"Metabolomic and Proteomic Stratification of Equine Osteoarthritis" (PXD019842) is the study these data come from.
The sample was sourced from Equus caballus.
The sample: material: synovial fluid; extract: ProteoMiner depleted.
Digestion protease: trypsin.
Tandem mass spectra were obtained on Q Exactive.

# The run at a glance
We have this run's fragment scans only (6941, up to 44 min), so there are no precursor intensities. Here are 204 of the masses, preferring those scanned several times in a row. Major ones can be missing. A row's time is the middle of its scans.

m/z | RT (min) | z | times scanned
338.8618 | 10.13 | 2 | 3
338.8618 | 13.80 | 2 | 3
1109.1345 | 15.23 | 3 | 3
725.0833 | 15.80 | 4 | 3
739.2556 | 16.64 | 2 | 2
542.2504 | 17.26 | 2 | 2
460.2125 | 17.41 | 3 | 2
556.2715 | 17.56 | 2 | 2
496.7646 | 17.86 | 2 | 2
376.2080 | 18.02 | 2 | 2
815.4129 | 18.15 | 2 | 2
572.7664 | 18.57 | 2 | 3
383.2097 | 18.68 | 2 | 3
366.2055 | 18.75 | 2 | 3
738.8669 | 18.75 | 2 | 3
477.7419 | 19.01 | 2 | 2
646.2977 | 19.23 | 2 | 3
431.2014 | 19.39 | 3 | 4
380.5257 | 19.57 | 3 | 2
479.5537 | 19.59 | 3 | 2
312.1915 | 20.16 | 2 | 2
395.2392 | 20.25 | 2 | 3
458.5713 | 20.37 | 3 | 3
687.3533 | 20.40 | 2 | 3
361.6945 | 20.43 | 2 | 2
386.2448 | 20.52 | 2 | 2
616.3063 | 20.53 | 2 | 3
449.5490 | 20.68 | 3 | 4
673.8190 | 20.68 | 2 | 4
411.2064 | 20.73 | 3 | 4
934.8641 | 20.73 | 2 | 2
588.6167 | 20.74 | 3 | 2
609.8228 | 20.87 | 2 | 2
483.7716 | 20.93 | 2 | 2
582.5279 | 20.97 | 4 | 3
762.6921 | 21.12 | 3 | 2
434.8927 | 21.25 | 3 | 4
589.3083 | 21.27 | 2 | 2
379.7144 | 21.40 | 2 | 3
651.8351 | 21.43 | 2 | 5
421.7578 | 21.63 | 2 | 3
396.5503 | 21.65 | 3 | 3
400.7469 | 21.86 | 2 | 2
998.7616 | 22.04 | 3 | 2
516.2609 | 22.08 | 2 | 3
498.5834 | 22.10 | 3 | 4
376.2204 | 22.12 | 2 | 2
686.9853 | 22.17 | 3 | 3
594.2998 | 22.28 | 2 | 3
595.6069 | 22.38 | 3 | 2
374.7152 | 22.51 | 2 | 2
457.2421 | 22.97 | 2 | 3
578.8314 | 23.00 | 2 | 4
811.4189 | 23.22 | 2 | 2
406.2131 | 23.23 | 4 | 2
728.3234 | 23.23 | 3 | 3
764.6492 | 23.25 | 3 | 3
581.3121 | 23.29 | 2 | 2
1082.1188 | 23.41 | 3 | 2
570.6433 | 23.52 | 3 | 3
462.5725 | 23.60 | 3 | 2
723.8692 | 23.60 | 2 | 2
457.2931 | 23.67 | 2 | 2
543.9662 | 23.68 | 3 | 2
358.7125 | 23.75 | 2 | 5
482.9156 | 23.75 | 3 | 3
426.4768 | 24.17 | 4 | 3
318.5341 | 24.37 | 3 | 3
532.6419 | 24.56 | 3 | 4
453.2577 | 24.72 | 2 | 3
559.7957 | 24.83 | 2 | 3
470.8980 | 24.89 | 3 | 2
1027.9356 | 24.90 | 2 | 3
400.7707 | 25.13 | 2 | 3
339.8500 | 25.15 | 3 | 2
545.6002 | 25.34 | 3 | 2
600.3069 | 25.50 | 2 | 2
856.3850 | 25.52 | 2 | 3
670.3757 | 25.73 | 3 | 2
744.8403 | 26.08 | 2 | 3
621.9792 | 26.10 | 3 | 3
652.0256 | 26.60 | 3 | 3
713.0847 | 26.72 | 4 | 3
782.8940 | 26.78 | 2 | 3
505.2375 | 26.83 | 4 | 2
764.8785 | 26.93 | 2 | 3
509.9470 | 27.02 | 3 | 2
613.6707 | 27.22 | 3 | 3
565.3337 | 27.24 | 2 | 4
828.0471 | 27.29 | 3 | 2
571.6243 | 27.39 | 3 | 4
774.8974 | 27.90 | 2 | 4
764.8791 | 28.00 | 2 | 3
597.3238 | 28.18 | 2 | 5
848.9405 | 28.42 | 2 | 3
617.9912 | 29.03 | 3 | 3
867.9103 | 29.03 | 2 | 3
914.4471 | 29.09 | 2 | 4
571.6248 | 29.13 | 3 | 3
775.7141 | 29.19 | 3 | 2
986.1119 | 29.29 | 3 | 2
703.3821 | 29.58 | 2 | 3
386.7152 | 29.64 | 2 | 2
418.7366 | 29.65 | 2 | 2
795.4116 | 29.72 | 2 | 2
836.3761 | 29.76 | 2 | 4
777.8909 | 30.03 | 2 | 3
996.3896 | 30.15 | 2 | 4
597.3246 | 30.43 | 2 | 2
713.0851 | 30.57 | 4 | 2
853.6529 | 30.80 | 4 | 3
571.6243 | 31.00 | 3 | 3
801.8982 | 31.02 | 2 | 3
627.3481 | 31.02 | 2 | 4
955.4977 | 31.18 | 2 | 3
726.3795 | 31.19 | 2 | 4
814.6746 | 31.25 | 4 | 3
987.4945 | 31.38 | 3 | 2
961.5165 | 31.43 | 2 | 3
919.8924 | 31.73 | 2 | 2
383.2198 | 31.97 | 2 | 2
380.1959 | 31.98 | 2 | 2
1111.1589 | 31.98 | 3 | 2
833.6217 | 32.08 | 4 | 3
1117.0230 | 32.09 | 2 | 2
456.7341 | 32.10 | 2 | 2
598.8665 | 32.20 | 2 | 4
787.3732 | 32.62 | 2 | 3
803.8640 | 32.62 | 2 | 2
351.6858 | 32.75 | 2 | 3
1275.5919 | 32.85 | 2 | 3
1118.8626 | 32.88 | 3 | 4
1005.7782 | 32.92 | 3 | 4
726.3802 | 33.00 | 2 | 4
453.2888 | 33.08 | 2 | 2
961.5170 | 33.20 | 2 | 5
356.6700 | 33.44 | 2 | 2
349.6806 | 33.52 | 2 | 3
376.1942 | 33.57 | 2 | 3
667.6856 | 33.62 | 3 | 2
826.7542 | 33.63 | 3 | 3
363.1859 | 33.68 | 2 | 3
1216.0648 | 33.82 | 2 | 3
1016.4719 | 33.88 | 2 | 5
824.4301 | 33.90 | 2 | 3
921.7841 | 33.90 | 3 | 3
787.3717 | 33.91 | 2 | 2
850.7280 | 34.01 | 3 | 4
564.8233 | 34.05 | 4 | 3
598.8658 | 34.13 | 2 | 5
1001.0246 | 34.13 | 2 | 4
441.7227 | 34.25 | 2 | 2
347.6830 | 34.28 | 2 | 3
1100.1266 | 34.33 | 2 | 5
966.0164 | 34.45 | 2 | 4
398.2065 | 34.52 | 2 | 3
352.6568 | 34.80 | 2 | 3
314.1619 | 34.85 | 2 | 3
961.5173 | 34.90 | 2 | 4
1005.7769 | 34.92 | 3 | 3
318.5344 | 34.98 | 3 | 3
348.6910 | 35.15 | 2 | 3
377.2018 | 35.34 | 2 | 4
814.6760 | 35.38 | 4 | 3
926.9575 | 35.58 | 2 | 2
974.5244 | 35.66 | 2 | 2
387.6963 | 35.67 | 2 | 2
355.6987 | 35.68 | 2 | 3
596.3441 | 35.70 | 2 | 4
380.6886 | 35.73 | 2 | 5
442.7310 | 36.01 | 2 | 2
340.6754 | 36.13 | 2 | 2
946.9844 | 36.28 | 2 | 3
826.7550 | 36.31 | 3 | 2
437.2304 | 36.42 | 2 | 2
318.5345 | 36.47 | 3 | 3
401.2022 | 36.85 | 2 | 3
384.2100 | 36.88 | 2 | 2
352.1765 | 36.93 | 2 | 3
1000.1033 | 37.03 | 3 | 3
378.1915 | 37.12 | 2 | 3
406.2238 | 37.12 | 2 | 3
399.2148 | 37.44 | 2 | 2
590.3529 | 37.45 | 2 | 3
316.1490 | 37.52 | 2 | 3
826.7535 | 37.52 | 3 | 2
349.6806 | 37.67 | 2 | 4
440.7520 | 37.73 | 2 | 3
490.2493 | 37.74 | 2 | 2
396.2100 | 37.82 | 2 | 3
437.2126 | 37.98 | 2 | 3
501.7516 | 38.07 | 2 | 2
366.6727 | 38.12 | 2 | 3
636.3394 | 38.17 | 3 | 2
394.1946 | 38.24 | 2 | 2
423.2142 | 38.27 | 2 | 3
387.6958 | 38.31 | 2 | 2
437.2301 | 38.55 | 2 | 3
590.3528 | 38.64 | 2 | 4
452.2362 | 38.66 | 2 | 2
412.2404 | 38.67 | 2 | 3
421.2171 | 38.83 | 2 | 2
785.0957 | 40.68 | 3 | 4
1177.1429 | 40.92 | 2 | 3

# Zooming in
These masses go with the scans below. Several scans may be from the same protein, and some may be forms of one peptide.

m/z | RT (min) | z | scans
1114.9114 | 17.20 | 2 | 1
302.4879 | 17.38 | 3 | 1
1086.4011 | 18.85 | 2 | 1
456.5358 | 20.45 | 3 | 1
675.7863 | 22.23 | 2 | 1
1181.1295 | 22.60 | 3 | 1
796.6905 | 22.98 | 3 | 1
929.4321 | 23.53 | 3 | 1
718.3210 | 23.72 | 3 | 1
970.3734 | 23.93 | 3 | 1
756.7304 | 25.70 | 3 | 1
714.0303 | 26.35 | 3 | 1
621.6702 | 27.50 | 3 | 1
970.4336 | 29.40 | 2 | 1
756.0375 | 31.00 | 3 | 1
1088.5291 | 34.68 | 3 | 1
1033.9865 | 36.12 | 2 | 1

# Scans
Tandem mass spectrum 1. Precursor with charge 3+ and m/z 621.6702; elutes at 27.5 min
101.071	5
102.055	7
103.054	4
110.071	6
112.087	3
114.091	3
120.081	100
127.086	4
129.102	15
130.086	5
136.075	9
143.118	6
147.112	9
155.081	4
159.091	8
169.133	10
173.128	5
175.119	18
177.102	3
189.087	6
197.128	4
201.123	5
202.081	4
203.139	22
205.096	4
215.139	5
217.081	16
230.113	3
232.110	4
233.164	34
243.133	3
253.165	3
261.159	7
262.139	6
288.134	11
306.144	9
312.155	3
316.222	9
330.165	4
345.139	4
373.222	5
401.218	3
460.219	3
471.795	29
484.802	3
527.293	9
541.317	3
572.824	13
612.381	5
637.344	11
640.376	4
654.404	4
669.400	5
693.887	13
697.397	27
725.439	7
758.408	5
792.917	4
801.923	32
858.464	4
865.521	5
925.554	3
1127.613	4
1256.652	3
Identified fragments: 101.071: imm. Q, 102.055: imm. E, 112.087: imm. R-NH3, 120.081: imm. F, 173.128: LS-CO internal, 175.119: y1, 189.087: SE-CO internal, 201.123: LS internal, 215.139: EI-CO internal, 217.081: SE internal, 233.164: a2, 243.133: EI internal, 261.159: b2, 312.155: LSE-H2O internal, 330.165: LSE internal, 471.795: y8 2+, 541.317: y4-NH3, 572.824: y10 2+, 637.344: y11 2+, 654.404: y5-NH3, 693.887: y12 2+, 725.439: y6-NH3, 758.408: y13 2+, 792.917: y14-H2O 2+, 801.923: y14 2+, 858.464: y15 2+, 925.554: y8-NH3, 1127.613: y10-NH3, 1256.652: y11-NH3
Top candidate: FLSEIESDSLALRQVR (99%)
Protein: Hexokinase-3 (HK3, F6Z3G9)

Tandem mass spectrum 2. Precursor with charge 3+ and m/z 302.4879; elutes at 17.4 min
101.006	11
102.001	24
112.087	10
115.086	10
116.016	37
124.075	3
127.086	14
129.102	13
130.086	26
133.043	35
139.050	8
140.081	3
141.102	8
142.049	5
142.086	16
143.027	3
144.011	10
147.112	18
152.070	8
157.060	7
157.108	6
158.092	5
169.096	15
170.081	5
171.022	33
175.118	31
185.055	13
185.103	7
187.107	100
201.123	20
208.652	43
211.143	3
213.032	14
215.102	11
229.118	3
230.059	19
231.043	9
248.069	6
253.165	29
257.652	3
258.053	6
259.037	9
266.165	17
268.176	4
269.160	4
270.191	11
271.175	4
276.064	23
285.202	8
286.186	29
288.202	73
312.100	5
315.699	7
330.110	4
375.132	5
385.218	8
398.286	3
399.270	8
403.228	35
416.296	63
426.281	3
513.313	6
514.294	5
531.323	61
Identified fragments: 112.087: imm. R-NH3, 129.102: y1-H2O, 130.086: y1-NH3, 133.043: a1, 147.112: y1, 208.652: y3 2+, 248.069: a2, 257.652: y4-NH3 2+, 258.053: b2-H2O, 266.165: y4 2+, 276.064: b2, 285.202: y2-H2O, 286.186: y2-NH3, 315.699: y5 2+, 375.132: b3, 385.218: DIR internal, 398.286: y3-H2O, 399.270: y3-NH3, 416.296: y3, 513.313: y4-H2O, 514.294: y4-NH3, 531.323: y4
Top candidate: C[Carbamidomethyl]DVDIRK (98%)
Protein: Actin, cytoplasmic 1 (ACTB, P60708)

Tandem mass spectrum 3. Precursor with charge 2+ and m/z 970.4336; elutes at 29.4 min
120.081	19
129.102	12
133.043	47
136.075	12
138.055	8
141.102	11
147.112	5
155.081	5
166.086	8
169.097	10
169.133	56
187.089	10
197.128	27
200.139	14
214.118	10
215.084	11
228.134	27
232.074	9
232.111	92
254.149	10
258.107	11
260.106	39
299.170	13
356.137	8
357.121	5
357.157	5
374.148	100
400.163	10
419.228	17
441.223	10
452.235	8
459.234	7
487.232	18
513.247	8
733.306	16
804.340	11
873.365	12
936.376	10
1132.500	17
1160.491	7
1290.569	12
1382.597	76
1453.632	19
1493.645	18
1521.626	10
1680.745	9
Identified fragments: 120.081: imm. F, 133.043: a1, 141.102: AP-CO internal, 155.081: PG internal, 166.086: y1, 169.097: AP internal, 169.133: PV-CO internal, 197.128: PV internal, 200.139: NL-CO internal, 214.118: VN internal, 228.134: NL internal, 232.074: AC[Carbamidomethyl] internal, 232.111: a2, 254.149: PVG internal, 260.106: b2, 299.170: NLA internal, 356.137: b3-H2O, 357.121: b3-NH3, 357.157: C[Carbamidomethyl]PV internal, 374.148: b3, 419.228: y4, 459.234: a4, 487.232: b4, 733.306: PGFRC[Carbamidomethyl]D internal, 1290.569: b11, 1382.597: y12, 1453.632: y13, 1493.645: a13, 1521.626: b13, 1680.745: y15
Top candidate: C[Carbamidomethyl]VNLAPGFRC[Carbamidomethyl]DAC[Carbamidomethyl]PVGF (90%)
Protein: Thrombospondin-4 (THBS4, F7E0P3)

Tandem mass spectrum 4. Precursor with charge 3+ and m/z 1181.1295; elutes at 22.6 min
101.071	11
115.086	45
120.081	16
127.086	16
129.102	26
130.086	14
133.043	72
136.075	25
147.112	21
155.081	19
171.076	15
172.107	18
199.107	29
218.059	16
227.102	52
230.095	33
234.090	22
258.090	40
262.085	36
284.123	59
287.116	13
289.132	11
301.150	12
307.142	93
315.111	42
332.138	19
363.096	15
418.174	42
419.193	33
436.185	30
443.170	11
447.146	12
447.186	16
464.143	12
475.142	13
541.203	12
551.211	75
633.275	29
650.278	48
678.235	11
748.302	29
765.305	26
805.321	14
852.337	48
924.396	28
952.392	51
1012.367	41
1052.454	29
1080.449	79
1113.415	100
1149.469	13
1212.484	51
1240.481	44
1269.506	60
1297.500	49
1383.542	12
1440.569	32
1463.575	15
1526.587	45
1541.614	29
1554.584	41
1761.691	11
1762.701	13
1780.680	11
Identified fragments: 101.071: imm. Q, 120.081: imm. F, 127.086: GP-CO internal, 129.102: y1-H2O, 130.086: y1-NH3, 133.043: a1, 136.075: imm. Y, 147.112: y1, 155.081: GP internal, 199.107: PE-CO internal, 218.059: C[Carbamidomethyl]G internal, 227.102: PE internal, 230.095: PC[Carbamidomethyl]-CO internal, 234.090: a2, 258.090: PC[Carbamidomethyl] internal, 262.085: b2, 284.123: PEG internal, 289.132: y2-H2O, 307.142: y2, 315.111: C[Carbamidomethyl]GP internal, 363.096: C[Carbamidomethyl]SD internal, 418.174: y3-H2O, 436.185: y3, 443.170: QC[Carbamidomethyl]GP internal, 447.186: PEGY internal, 464.143: TC[Carbamidomethyl]SD internal, 475.142: C[Carbamidomethyl]GPC[Carbamidomethyl] internal, 541.203: PC[Carbamidomethyl]PEG internal, 551.211: y4, 633.275: b5, 650.278: y5, 748.302: b6, 765.305: y6, 805.321: b7, 852.337: y7, 924.396: a8, 952.392: b8, 1012.367: y8, 1052.454: a9, 1080.449: b9, 1113.415: y9, 1212.484: y10, 1240.481: b10, 1269.506: y11, 1297.500: b11, 1383.542: y12, 1440.569: y13, 1526.587: a13, 1541.614: y14, 1554.584: b13, 1761.691: y16, 1762.701: y16 isotope, 1780.680: b15
Top candidate: C[Carbamidomethyl]TNTRDGFQC[Carbamidomethyl]GPC[Carbamidomethyl]PEGYTGNGVTC[Carbamidomethyl]SDVDEC[Carbamidomethyl]K (99%)
Protein: Thrombospondin-4 (THBS4, F7E0P3)

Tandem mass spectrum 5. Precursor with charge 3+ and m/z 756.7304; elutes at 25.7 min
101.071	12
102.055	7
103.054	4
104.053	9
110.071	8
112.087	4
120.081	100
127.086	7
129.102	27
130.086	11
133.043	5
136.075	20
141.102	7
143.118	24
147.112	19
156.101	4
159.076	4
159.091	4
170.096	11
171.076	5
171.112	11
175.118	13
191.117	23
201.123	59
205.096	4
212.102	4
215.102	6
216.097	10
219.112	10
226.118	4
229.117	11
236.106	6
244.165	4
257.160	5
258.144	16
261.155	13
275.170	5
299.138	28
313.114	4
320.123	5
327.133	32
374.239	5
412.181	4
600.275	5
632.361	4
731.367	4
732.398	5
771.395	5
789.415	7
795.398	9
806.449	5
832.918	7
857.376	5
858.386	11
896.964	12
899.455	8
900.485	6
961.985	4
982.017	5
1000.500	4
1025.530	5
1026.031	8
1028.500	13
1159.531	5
Identified fragments: 101.071: imm. Q, 102.055: imm. E, 112.087: imm. R-NH3, 120.081: imm. F, 129.102: y1-H2O, 130.086: y1-NH3, 147.112: y1, 191.117: a2, 219.112: b2, 258.144: SGL internal, 632.361: y10 2+, 732.398: y12 2+, 789.415: y13 2+, 795.398: b15 2+, 896.964: y15 2+, 982.017: y17 2+, 1025.530: y18 2+, 1026.031: y18 2+ isotope
Top candidate: AFSGLSQNAESVELRTFQRK (90%)
Protein: Thrombospondin-4 (THBS4, F7E0P3)

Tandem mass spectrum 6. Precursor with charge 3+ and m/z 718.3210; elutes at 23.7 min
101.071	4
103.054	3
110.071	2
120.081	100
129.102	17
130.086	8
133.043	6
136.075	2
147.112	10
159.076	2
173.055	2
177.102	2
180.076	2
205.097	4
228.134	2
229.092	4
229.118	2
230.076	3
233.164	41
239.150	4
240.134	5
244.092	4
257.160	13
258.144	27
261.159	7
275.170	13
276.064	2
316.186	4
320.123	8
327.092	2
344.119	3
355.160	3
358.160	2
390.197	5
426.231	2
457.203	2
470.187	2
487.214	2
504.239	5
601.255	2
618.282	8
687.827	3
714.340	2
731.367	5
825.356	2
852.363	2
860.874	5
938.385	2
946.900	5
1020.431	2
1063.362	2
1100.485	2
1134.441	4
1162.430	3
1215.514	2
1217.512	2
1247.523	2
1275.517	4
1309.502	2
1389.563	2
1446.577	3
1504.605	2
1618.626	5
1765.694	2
Identified fragments: 101.071: imm. Q, 120.081: imm. F, 129.102: y1-H2O, 130.086: y1-NH3, 133.043: imm. C(cam), 147.112: y1, 173.055: GD internal, 177.102: FG-CO internal, 205.097: FG internal, 228.134: LN internal, 229.092: NN internal, 230.076: DN internal, 233.164: a2, 244.092: DQ internal, 257.160: y2-H2O, 258.144: y2-NH3, 261.159: b2, 275.170: y2, 276.064: C[Carbamidomethyl]D internal, 320.123: FGD internal, 344.119: NND internal, 390.197: y3, 457.203: LNND internal, 487.214: y4-NH3, 504.239: b5, 601.255: y5-NH3, 618.282: y5, 687.827: y11 2+, 714.340: y6-NH3, 731.367: y6, 825.356: b14 2+, 852.363: y14-NH3 2+, 860.874: y14 2+, 938.385: y16-NH3 2+, 946.900: y16 2+, 1020.431: y17 2+
Top candidate: IFGDAC[Carbamidomethyl]DNC[Carbamidomethyl]RNVLNNDQK (99%)
Protein: Thrombospondin-4 (THBS4, F7E0P3)

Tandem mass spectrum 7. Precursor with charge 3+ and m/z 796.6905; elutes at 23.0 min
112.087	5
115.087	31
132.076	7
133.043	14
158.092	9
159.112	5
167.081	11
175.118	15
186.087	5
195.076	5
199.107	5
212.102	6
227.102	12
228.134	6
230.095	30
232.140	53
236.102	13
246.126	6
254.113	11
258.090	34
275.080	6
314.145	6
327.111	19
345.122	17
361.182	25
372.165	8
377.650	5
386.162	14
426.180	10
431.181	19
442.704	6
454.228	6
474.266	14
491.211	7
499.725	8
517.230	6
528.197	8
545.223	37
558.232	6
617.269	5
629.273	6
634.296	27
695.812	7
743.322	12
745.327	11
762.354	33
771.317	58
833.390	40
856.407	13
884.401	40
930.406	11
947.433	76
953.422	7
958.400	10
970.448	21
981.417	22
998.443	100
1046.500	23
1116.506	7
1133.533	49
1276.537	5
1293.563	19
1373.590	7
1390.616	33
Identified fragments: 112.087: imm. R-NH3, 133.043: imm. C(cam), 158.092: y1-NH3, 175.118: y1, 186.087: NA internal, 199.107: PE-CO internal, 212.102: NP internal, 227.102: PE internal, 228.134: LN internal, 230.095: PC[Carbamidomethyl]-CO internal, 232.140: y2, 258.090: PC[Carbamidomethyl] internal, 275.080: b2, 314.145: NAQ internal, 327.111: PC[Carbamidomethyl]S-H2O internal, 345.122: PC[Carbamidomethyl]S internal, 361.182: y3, 377.650: b6-NH3 2+, 386.162: b6 2+, 431.181: b3, 442.704: b7 2+, 454.228: NPEL internal, 474.266: y4, 491.211: b8-NH3 2+, 499.725: b8 2+, 517.230: a4, 528.197: b4-NH3, 545.223: b4, 558.232: PC[Carbamidomethyl]SVN internal, 617.269: y5-NH3, 629.273: PC[Carbamidomethyl]SVNA internal, 634.296: y5, 695.812: y12 2+, 743.322: a6, 745.327: y6-NH3, 762.354: y6, 771.317: b6, 833.390: y7, 856.407: a7, 884.401: b7, 930.406: y8-NH3, 947.433: y8, 970.448: a8, 981.417: b8-NH3, 998.443: b8, 1046.500: y9, 1116.506: y10-NH3, 1133.533: y10, 1276.537: y11-NH3, 1293.563: y11, 1373.590: y12-NH3, 1390.616: y12
Top candidate: NC[Carbamidomethyl]RNPELNPC[Carbamidomethyl]SVNAQC[Carbamidomethyl]IEGR (99%)
Protein: Thrombospondin-4 (THBS4, F7E0P3)

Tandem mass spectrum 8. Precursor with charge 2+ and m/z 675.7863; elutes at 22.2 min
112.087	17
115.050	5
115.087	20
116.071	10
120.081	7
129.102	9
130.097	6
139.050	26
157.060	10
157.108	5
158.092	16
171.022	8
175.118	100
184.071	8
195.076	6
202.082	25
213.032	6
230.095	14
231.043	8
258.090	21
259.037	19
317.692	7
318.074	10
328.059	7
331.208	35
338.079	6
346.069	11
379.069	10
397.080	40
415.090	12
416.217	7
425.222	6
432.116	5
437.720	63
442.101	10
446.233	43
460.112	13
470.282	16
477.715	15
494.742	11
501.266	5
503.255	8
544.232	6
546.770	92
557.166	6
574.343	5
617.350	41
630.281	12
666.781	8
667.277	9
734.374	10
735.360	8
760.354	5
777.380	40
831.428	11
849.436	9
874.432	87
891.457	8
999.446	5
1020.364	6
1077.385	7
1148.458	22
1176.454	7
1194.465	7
Identified fragments: 112.087: imm. R-NH3, 120.081: imm. F, 157.108: y1-H2O, 158.092: y1-NH3, 175.118: y1, 184.071: SN-H2O internal, 202.082: SN internal, 230.095: PC[Carbamidomethyl]-CO internal, 231.043: a2, 258.090: PC[Carbamidomethyl] internal, 259.037: b2, 317.692: y5 2+, 318.074: a3, 328.059: b3-H2O, 331.208: y3, 346.069: b3, 432.116: a4, 437.720: y7-NH3 2+, 442.101: b4-H2O, 446.233: y7 2+, 460.112: b4, 470.282: y4-NH3, 494.742: y8-NH3 2+, 503.255: y8 2+, 546.770: y9 2+, 557.166: b5, 617.350: y5-NH3, 666.781: prec-H2O 2+, 667.277: prec-NH3 2+, 777.380: y6-NH3, 874.432: y7-NH3, 891.457: y7, 1020.364: b8, 1077.385: b9, 1148.458: a10, 1176.454: b10
Top candidate: C[Pyro-carbamidomethyl]DSNPC[Carbamidomethyl]FRGVR (75%)
Protein: Thrombospondin-4 (THBS4, F7E0P3), if the peptide is right

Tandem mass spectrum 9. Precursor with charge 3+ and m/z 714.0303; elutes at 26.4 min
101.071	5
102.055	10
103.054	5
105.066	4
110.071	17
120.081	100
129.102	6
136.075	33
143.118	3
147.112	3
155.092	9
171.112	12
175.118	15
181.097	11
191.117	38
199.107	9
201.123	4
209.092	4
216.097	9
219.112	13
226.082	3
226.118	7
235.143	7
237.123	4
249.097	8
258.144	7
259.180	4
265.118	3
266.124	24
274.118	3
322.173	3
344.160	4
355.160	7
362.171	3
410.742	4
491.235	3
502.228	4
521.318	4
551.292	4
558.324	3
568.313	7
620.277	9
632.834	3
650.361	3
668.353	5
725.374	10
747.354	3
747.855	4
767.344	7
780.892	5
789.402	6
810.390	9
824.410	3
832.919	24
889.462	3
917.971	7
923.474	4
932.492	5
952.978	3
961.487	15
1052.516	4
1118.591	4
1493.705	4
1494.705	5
Relative to scan 5, the neutral mass is about 128.10 Da lighter. The peaks in common include scan 5's b2. Moved by the same mass, divided by the ion's charge: scan 5's y10 2+ to 568.313 (y9 2+ here), y12 2+ to 668.353 (y11 2+ here), y13 2+ to 725.374 (y12 2+ here), y15 2+ to 832.919 (y14 2+ here), y17 2+ to 917.971 (y16 2+ here).
Identified fragments: 101.071: imm. Q, 102.055: imm. E, 120.081: imm. F, 143.118: GL-CO internal, 171.112: GL internal, 175.118: y1, 191.117: a2, 201.123: LS internal, 216.097: SQ internal, 219.112: b2, 258.144: SGL internal, 410.742: y6 2+, 551.292: y4, 568.313: y9 2+, 632.834: y10 2+, 668.353: y11 2+, 725.374: y12 2+, 780.892: y13-NH3 2+, 789.402: y13 2+, 824.410: y14-NH3 2+, 832.919: y14 2+, 889.462: y15 2+, 917.971: y16 2+, 932.492: y7-NH3, 952.978: y17-NH3 2+, 961.487: y17 2+, 1118.591: y9-NH3
Top candidate: AFSGLSQNAESVELRTFQR (99%)
Protein: Thrombospondin-4 (THBS4, F7E0P3)
Another precursor seems to contribute: HQPQEFPTYVEPTNEEIC[Carbamidomethyl]EAFRK (4+), giving 147.112: y1, 266.124: b2, 491.235: b4, 521.318: y4, 620.277: b5, 650.361: y5, 767.344: b6, 810.390: y6, 923.474: y7, 1052.516: y8, 1493.705: y12

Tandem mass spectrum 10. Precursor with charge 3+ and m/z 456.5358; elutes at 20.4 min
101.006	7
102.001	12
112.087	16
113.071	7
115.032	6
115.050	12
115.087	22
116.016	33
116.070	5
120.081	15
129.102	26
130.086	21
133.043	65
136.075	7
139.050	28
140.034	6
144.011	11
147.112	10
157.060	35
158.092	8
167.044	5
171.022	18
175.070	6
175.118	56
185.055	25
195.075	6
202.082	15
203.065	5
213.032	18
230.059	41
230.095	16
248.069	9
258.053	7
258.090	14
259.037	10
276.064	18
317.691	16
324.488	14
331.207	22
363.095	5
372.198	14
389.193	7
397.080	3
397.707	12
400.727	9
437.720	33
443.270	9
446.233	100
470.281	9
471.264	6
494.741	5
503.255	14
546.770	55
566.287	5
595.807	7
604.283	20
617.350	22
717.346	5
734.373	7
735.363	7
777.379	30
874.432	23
Identified fragments: 112.087: imm. R-NH3, 120.081: imm. F, 133.043: a1, 158.092: y1-NH3, 175.070: DS-CO internal, 175.118: y1, 185.055: DS-H2O internal, 202.082: SN internal, 203.065: DS internal, 230.095: PC[Carbamidomethyl]-CO internal, 248.069: a2, 258.053: b2-H2O, 258.090: PC[Carbamidomethyl] internal, 276.064: b2, 317.691: y5 2+, 331.207: y3, 363.095: b3, 389.193: y6-NH3 2+, 397.707: y6 2+, 437.720: y7-NH3 2+, 446.233: y7 2+, 470.281: y4-NH3, 494.741: y8-NH3 2+, 503.255: y8 2+, 546.770: y9 2+, 604.283: y10 2+, 617.350: y5-NH3, 717.346: PC[Carbamidomethyl]FRGV internal, 777.379: y6-NH3, 874.432: y7-NH3
Top candidate: C[Carbamidomethyl]DSNPC[Carbamidomethyl]FRGVR (99%)
Protein: Thrombospondin-4 (THBS4, F7E0P3)

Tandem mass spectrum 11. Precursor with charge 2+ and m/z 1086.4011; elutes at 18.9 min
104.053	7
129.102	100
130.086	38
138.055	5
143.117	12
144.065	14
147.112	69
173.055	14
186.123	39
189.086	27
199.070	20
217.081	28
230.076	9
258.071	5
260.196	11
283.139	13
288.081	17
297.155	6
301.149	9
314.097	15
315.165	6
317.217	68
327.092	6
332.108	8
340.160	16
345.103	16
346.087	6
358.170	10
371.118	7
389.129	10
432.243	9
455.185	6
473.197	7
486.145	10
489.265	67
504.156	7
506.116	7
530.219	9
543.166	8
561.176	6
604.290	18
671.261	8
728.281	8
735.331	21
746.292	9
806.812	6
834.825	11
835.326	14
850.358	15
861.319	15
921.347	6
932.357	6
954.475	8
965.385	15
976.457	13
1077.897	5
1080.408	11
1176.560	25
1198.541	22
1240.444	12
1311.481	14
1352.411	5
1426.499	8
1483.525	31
Identified fragments: 104.053: imm. M, 129.102: y1-H2O, 130.086: y1-NH3, 147.112: y1, 173.055: DG internal, 186.123: GK internal, 189.086: a2, 199.070: b2-H2O, 217.081: b2, 230.076: GDG internal, 260.196: y2, 288.081: DGD internal, 301.149: DGK internal, 314.097: b3-H2O, 317.217: y3, 332.108: b3, 345.103: DGDG internal, 346.087: DDD internal, 358.170: GDGK internal, 371.118: b4-H2O, 389.129: b4, 432.243: y4, 486.145: b5-H2O, 489.265: y5, 504.156: b5, 506.116: C[Carbamidomethyl]DDD internal, 543.166: b6-H2O, 561.176: b6, 604.290: y6, 671.261: b7-H2O, 728.281: b8-H2O, 735.331: y7, 746.292: b8, 834.825: y16 2+, 835.326: y16 2+ isotope, 850.358: y8, 861.319: b9, 932.357: b10, 965.385: y9, 1080.408: y10, 1240.444: y11, 1311.481: y12, 1426.499: y13, 1483.525: y14
Top candidate: DTDGDGKGDAC[Carbamidomethyl]DDDMDGDGIK (99%)
Protein: Thrombospondin-4 (THBS4, F7E0P3)

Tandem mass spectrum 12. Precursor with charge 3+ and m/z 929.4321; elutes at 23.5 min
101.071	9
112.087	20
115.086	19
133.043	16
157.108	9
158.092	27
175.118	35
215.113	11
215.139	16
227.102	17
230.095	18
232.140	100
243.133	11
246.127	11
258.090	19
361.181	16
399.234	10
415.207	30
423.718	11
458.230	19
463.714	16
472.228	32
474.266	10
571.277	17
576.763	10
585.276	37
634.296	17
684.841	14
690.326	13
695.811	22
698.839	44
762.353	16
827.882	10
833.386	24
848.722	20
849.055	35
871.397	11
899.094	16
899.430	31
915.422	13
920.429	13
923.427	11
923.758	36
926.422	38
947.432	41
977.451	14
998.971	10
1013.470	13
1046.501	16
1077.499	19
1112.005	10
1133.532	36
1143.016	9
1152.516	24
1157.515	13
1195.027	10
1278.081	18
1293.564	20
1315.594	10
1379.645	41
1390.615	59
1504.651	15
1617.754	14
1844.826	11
Compared with scan 7, the neutral mass is about 398.22 Da heavier. The peaks in common include scan 7's y6, y7, y8, y9, y10, y11, y12 and y12 2+. Shifted by that mass, divided by the ion's charge: scan 7's b6 2+ to 585.276 (b9 2+ here), b8 2+ to 698.839 (b11 2+ here).
Identified fragments: 101.071: imm. Q, 112.087: imm. R-NH3, 133.043: imm. C(cam), 157.108: y1-H2O, 158.092: y1-NH3, 175.118: y1, 215.113: y2-NH3, 215.139: a2, 227.102: PE internal, 230.095: PC[Carbamidomethyl]-CO internal, 232.140: y2, 243.133: b2, 258.090: PC[Carbamidomethyl] internal, 361.181: y3, 399.234: b3, 415.207: b6 2+, 463.714: b7-NH3 2+, 472.228: b7 2+, 474.266: y4, 576.763: b9-NH3 2+, 585.276: b9 2+, 634.296: y5, 690.326: b11-NH3 2+, 695.811: y12 2+, 698.839: b11 2+, 762.353: y6, 833.386: y7, 848.722: y21 3+, 849.055: y21 3+ isotope, 920.429: b15 2+, 923.427: prec-H2O 3+, 923.758: prec-NH3 3+, 926.422: b7-NH3, 947.432: y8, 977.451: b16 2+, 1046.501: y9, 1133.532: y10, 1152.516: b9-NH3, 1278.081: b21 2+, 1293.564: y11, 1379.645: b11-NH3, 1390.615: y12, 1504.651: y13, 1617.754: y14
Top candidate: IERNC[Carbamidomethyl]RNPELNPC[Carbamidomethyl]SVNAQC[Carbamidomethyl]IEGR (99%)
Protein: Thrombospondin-4 (THBS4, F7E0P3)

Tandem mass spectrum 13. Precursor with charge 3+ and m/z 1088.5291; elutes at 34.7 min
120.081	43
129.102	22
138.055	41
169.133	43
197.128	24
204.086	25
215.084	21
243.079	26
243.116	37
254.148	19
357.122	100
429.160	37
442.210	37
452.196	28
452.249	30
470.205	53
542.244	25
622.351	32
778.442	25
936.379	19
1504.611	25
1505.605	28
Identified fragments: 120.081: imm. F, 129.102: y1-H2O, 169.133: PV-CO internal, 197.128: PV internal, 215.084: a2, 243.079: b2, 254.148: PVG internal, 357.122: b3, 442.210: a4, 452.196: b4-H2O, 452.249: y4, 470.205: b4, 622.351: y6, 778.442: y8, 1504.611: b13, 1505.605: b13 isotope
Top candidate: C[Pyro-carbamidomethyl]VNLAPGFRC[Carbamidomethyl]DAC[Carbamidomethyl]PVGFSGPVLQGVGISFAK (40%)
Protein: Thrombospondin-4 (THBS4, F7E0P3), if the peptide is right

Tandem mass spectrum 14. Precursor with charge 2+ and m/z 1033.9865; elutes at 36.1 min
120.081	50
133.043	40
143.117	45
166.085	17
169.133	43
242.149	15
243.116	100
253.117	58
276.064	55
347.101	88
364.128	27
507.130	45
Identified fragments: 120.081: imm. F, 133.043: a1, 166.085: y1, 242.149: LQ internal, 253.117: y2, 276.064: b2, 347.101: b3, 507.130: b4
Top candidate: C[Carbamidomethyl]DAC[Carbamidomethyl]PVGFSGPVLQGVGISF (90%)
Protein: Thrombospondin-4 (THBS4, F7E0P3)

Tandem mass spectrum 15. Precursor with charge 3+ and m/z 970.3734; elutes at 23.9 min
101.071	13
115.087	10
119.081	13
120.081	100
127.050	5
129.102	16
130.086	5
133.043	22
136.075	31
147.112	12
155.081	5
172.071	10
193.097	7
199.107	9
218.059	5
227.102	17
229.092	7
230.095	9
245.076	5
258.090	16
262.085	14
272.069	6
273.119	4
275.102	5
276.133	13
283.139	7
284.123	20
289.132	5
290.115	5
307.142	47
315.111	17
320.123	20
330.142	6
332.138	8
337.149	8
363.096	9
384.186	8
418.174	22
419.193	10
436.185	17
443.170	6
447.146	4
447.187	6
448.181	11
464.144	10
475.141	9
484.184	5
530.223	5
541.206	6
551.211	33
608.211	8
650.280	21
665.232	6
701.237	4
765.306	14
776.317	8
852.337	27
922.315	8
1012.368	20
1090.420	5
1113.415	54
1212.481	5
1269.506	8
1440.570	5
Compared with scan 4, this peptide measures about 632.27 Da lighter. Recurring here: that scan's y5, y6, y7, y8, y9, y10, y11 and y13. Moved by the same mass: scan 4's b8 to 320.123 (b3 here), b9 to 448.181 (b4 here), b10 to 608.211 (b5 here), b11 to 665.232 (b6 here), b13 to 922.315 (b8 here).
Identified fragments: 101.071: imm. Q, 120.081: imm. F, 129.102: y1-H2O, 130.086: y1-NH3, 133.043: imm. C(cam), 136.075: imm. Y, 147.112: y1, 155.081: GP internal, 172.071: GN internal, 199.107: PE-CO internal, 218.059: C[Carbamidomethyl]G internal, 227.102: PE internal, 229.092: GNG internal, 230.095: PC[Carbamidomethyl]-CO internal, 245.076: DE internal, 258.090: PC[Carbamidomethyl] internal, 262.085: TC[Carbamidomethyl] internal, 273.119: TGN internal, 276.133: FQ internal, 284.123: PEG internal, 289.132: y2-H2O, 290.115: y2-NH3, 307.142: y2, 315.111: C[Carbamidomethyl]GP internal, 320.123: b3, 330.142: TGNG internal, 363.096: C[Carbamidomethyl]SD internal, 418.174: y3-H2O, 436.185: y3, 443.170: QC[Carbamidomethyl]GP internal, 447.187: PEGY internal, 448.181: b4, 464.144: TC[Carbamidomethyl]SD internal, 475.141: C[Carbamidomethyl]GPC[Carbamidomethyl] internal, 484.184: PC[Carbamidomethyl]PE internal, 541.206: PC[Carbamidomethyl]PEG internal, 551.211: y4, 608.211: b5, 650.280: y5, 665.232: b6, 765.306: y6, 852.337: y7, 922.315: b8, 1012.368: y8, 1113.415: y9, 1212.481: y10, 1269.506: y11, 1440.570: y13
Top candidate: DGFQC[Carbamidomethyl]GPC[Carbamidomethyl]PEGYTGNGVTC[Carbamidomethyl]SDVDEC[Carbamidomethyl]K (99%)
Protein: Thrombospondin-4 (THBS4, F7E0P3)

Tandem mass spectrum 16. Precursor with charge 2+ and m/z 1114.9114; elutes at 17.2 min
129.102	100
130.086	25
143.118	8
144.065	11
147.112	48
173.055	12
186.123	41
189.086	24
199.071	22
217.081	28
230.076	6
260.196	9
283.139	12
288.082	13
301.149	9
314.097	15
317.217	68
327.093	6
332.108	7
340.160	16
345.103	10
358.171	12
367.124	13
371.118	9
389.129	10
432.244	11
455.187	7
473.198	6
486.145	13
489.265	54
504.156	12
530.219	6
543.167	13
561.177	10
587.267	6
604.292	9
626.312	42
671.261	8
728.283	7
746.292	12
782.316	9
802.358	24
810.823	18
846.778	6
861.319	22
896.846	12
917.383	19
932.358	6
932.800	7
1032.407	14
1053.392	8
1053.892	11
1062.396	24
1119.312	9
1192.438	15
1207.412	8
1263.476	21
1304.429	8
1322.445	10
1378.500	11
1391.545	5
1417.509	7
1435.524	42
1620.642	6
Identified fragments: none
Top candidate: not identified

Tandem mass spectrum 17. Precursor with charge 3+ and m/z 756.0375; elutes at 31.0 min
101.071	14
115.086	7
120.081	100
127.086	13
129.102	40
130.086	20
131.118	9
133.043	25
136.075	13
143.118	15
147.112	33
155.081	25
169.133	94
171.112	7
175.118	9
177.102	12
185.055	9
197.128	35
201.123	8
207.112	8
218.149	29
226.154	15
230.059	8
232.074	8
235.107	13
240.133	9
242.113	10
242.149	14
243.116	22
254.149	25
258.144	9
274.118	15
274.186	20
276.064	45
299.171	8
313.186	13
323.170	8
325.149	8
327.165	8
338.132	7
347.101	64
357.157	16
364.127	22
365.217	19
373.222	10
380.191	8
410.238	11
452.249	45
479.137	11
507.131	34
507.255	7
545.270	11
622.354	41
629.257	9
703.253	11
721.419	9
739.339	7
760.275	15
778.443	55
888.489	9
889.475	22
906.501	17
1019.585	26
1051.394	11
Compared with scan 14, the neutral mass is about 199.13 Da heavier. Recurring here: that scan's b2, b3 and b4. Shifted by that mass: that scan's y1 to 365.217 (y3 here), y2 to 452.249 (y4 here).
Identified fragments: 101.071: imm. Q, 120.081: imm. F, 127.086: GP-CO internal, 129.102: y1-H2O, 130.086: y1-NH3, 133.043: a1, 143.118: GI-CO internal, 147.112: y1, 155.081: GP internal, 169.133: PV-CO internal, 171.112: GI internal, 197.128: PV internal, 201.123: y2-NH3, 207.112: FS-CO internal, 218.149: y2, 232.074: AC[Carbamidomethyl] internal, 235.107: FS internal, 240.133: GIS-H2O internal, 242.113: SGP internal, 242.149: LQ internal, 254.149: PVG internal, 258.144: GIS internal, 276.064: b2, 299.171: LQG internal, 347.101: b3, 357.157: C[Carbamidomethyl]PV internal, 365.217: y3, 452.249: y4, 479.137: a4, 507.131: b4, 545.270: PVGFSG internal, 622.354: y6, 703.253: b6, 721.419: y7, 760.275: b7, 778.443: y8, 888.489: y9-H2O, 889.475: y9-NH3, 906.501: y9, 1019.585: y10, 1051.394: b10
Top candidate: C[Carbamidomethyl]DAC[Carbamidomethyl]PVGFSGPVLQGVGISFAK (99%)
Protein: Thrombospondin-4 (THBS4, F7E0P3)

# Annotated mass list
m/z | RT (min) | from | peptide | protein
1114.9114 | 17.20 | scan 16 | not assigned | -
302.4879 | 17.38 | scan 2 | C[Carbamidomethyl]DVDIRK | ACTB
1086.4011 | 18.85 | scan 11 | DTDGDGKGDAC[Carbamidomethyl]DDDMDGDGIK | THBS4
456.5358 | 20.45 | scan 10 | C[Carbamidomethyl]DSNPC[Carbamidomethyl]FRGVR | THBS4
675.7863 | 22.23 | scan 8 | C[Pyro-carbamidomethyl]DSNPC[Carbamidomethyl]FRGVR (uncertain) | THBS4, if the peptide is right
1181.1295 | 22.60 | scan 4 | C[Carbamidomethyl]TNTRDGFQC[Carbamidomethyl]GPC[Carbamidomethyl]PEGYTGNGVTC[Carbamidomethyl]SDVDEC[Carbamidomethyl]K | THBS4
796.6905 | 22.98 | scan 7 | NC[Carbamidomethyl]RNPELNPC[Carbamidomethyl]SVNAQC[Carbamidomethyl]IEGR | THBS4
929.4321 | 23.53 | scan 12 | IERNC[Carbamidomethyl]RNPELNPC[Carbamidomethyl]SVNAQC[Carbamidomethyl]IEGR | THBS4
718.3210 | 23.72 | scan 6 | IFGDAC[Carbamidomethyl]DNC[Carbamidomethyl]RNVLNNDQK | THBS4
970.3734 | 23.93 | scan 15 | DGFQC[Carbamidomethyl]GPC[Carbamidomethyl]PEGYTGNGVTC[Carbamidomethyl]SDVDEC[Carbamidomethyl]K | THBS4
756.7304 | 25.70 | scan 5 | AFSGLSQNAESVELRTFQRK | THBS4
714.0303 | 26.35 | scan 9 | AFSGLSQNAESVELRTFQR | THBS4
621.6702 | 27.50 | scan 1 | FLSEIESDSLALRQVR | HK3
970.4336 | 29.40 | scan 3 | C[Carbamidomethyl]VNLAPGFRC[Carbamidomethyl]DAC[Carbamidomethyl]PVGF | THBS4
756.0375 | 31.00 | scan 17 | C[Carbamidomethyl]DAC[Carbamidomethyl]PVGFSGPVLQGVGISFAK | THBS4
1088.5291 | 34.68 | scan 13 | C[Pyro-carbamidomethyl]VNLAPGFRC[Carbamidomethyl]DAC[Carbamidomethyl]PVGFSGPVLQGVGISFAK (only a guess) | THBS4, if the peptide is right
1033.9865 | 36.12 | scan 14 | C[Carbamidomethyl]DAC[Carbamidomethyl]PVGFSGPVLQGVGISF | THBS4

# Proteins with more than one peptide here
- Scans 3, 4, 5, 6, 7, 9, 10, 11, 12, 14, 15 and 17: 12 peptides of Thrombospondin-4 (THBS4, F7E0P3). These scans cover residues 159-178, 290-331, 341-371, 420-442 and 538-576 of its 961 residues. Scans 8 and 13 may belong here too.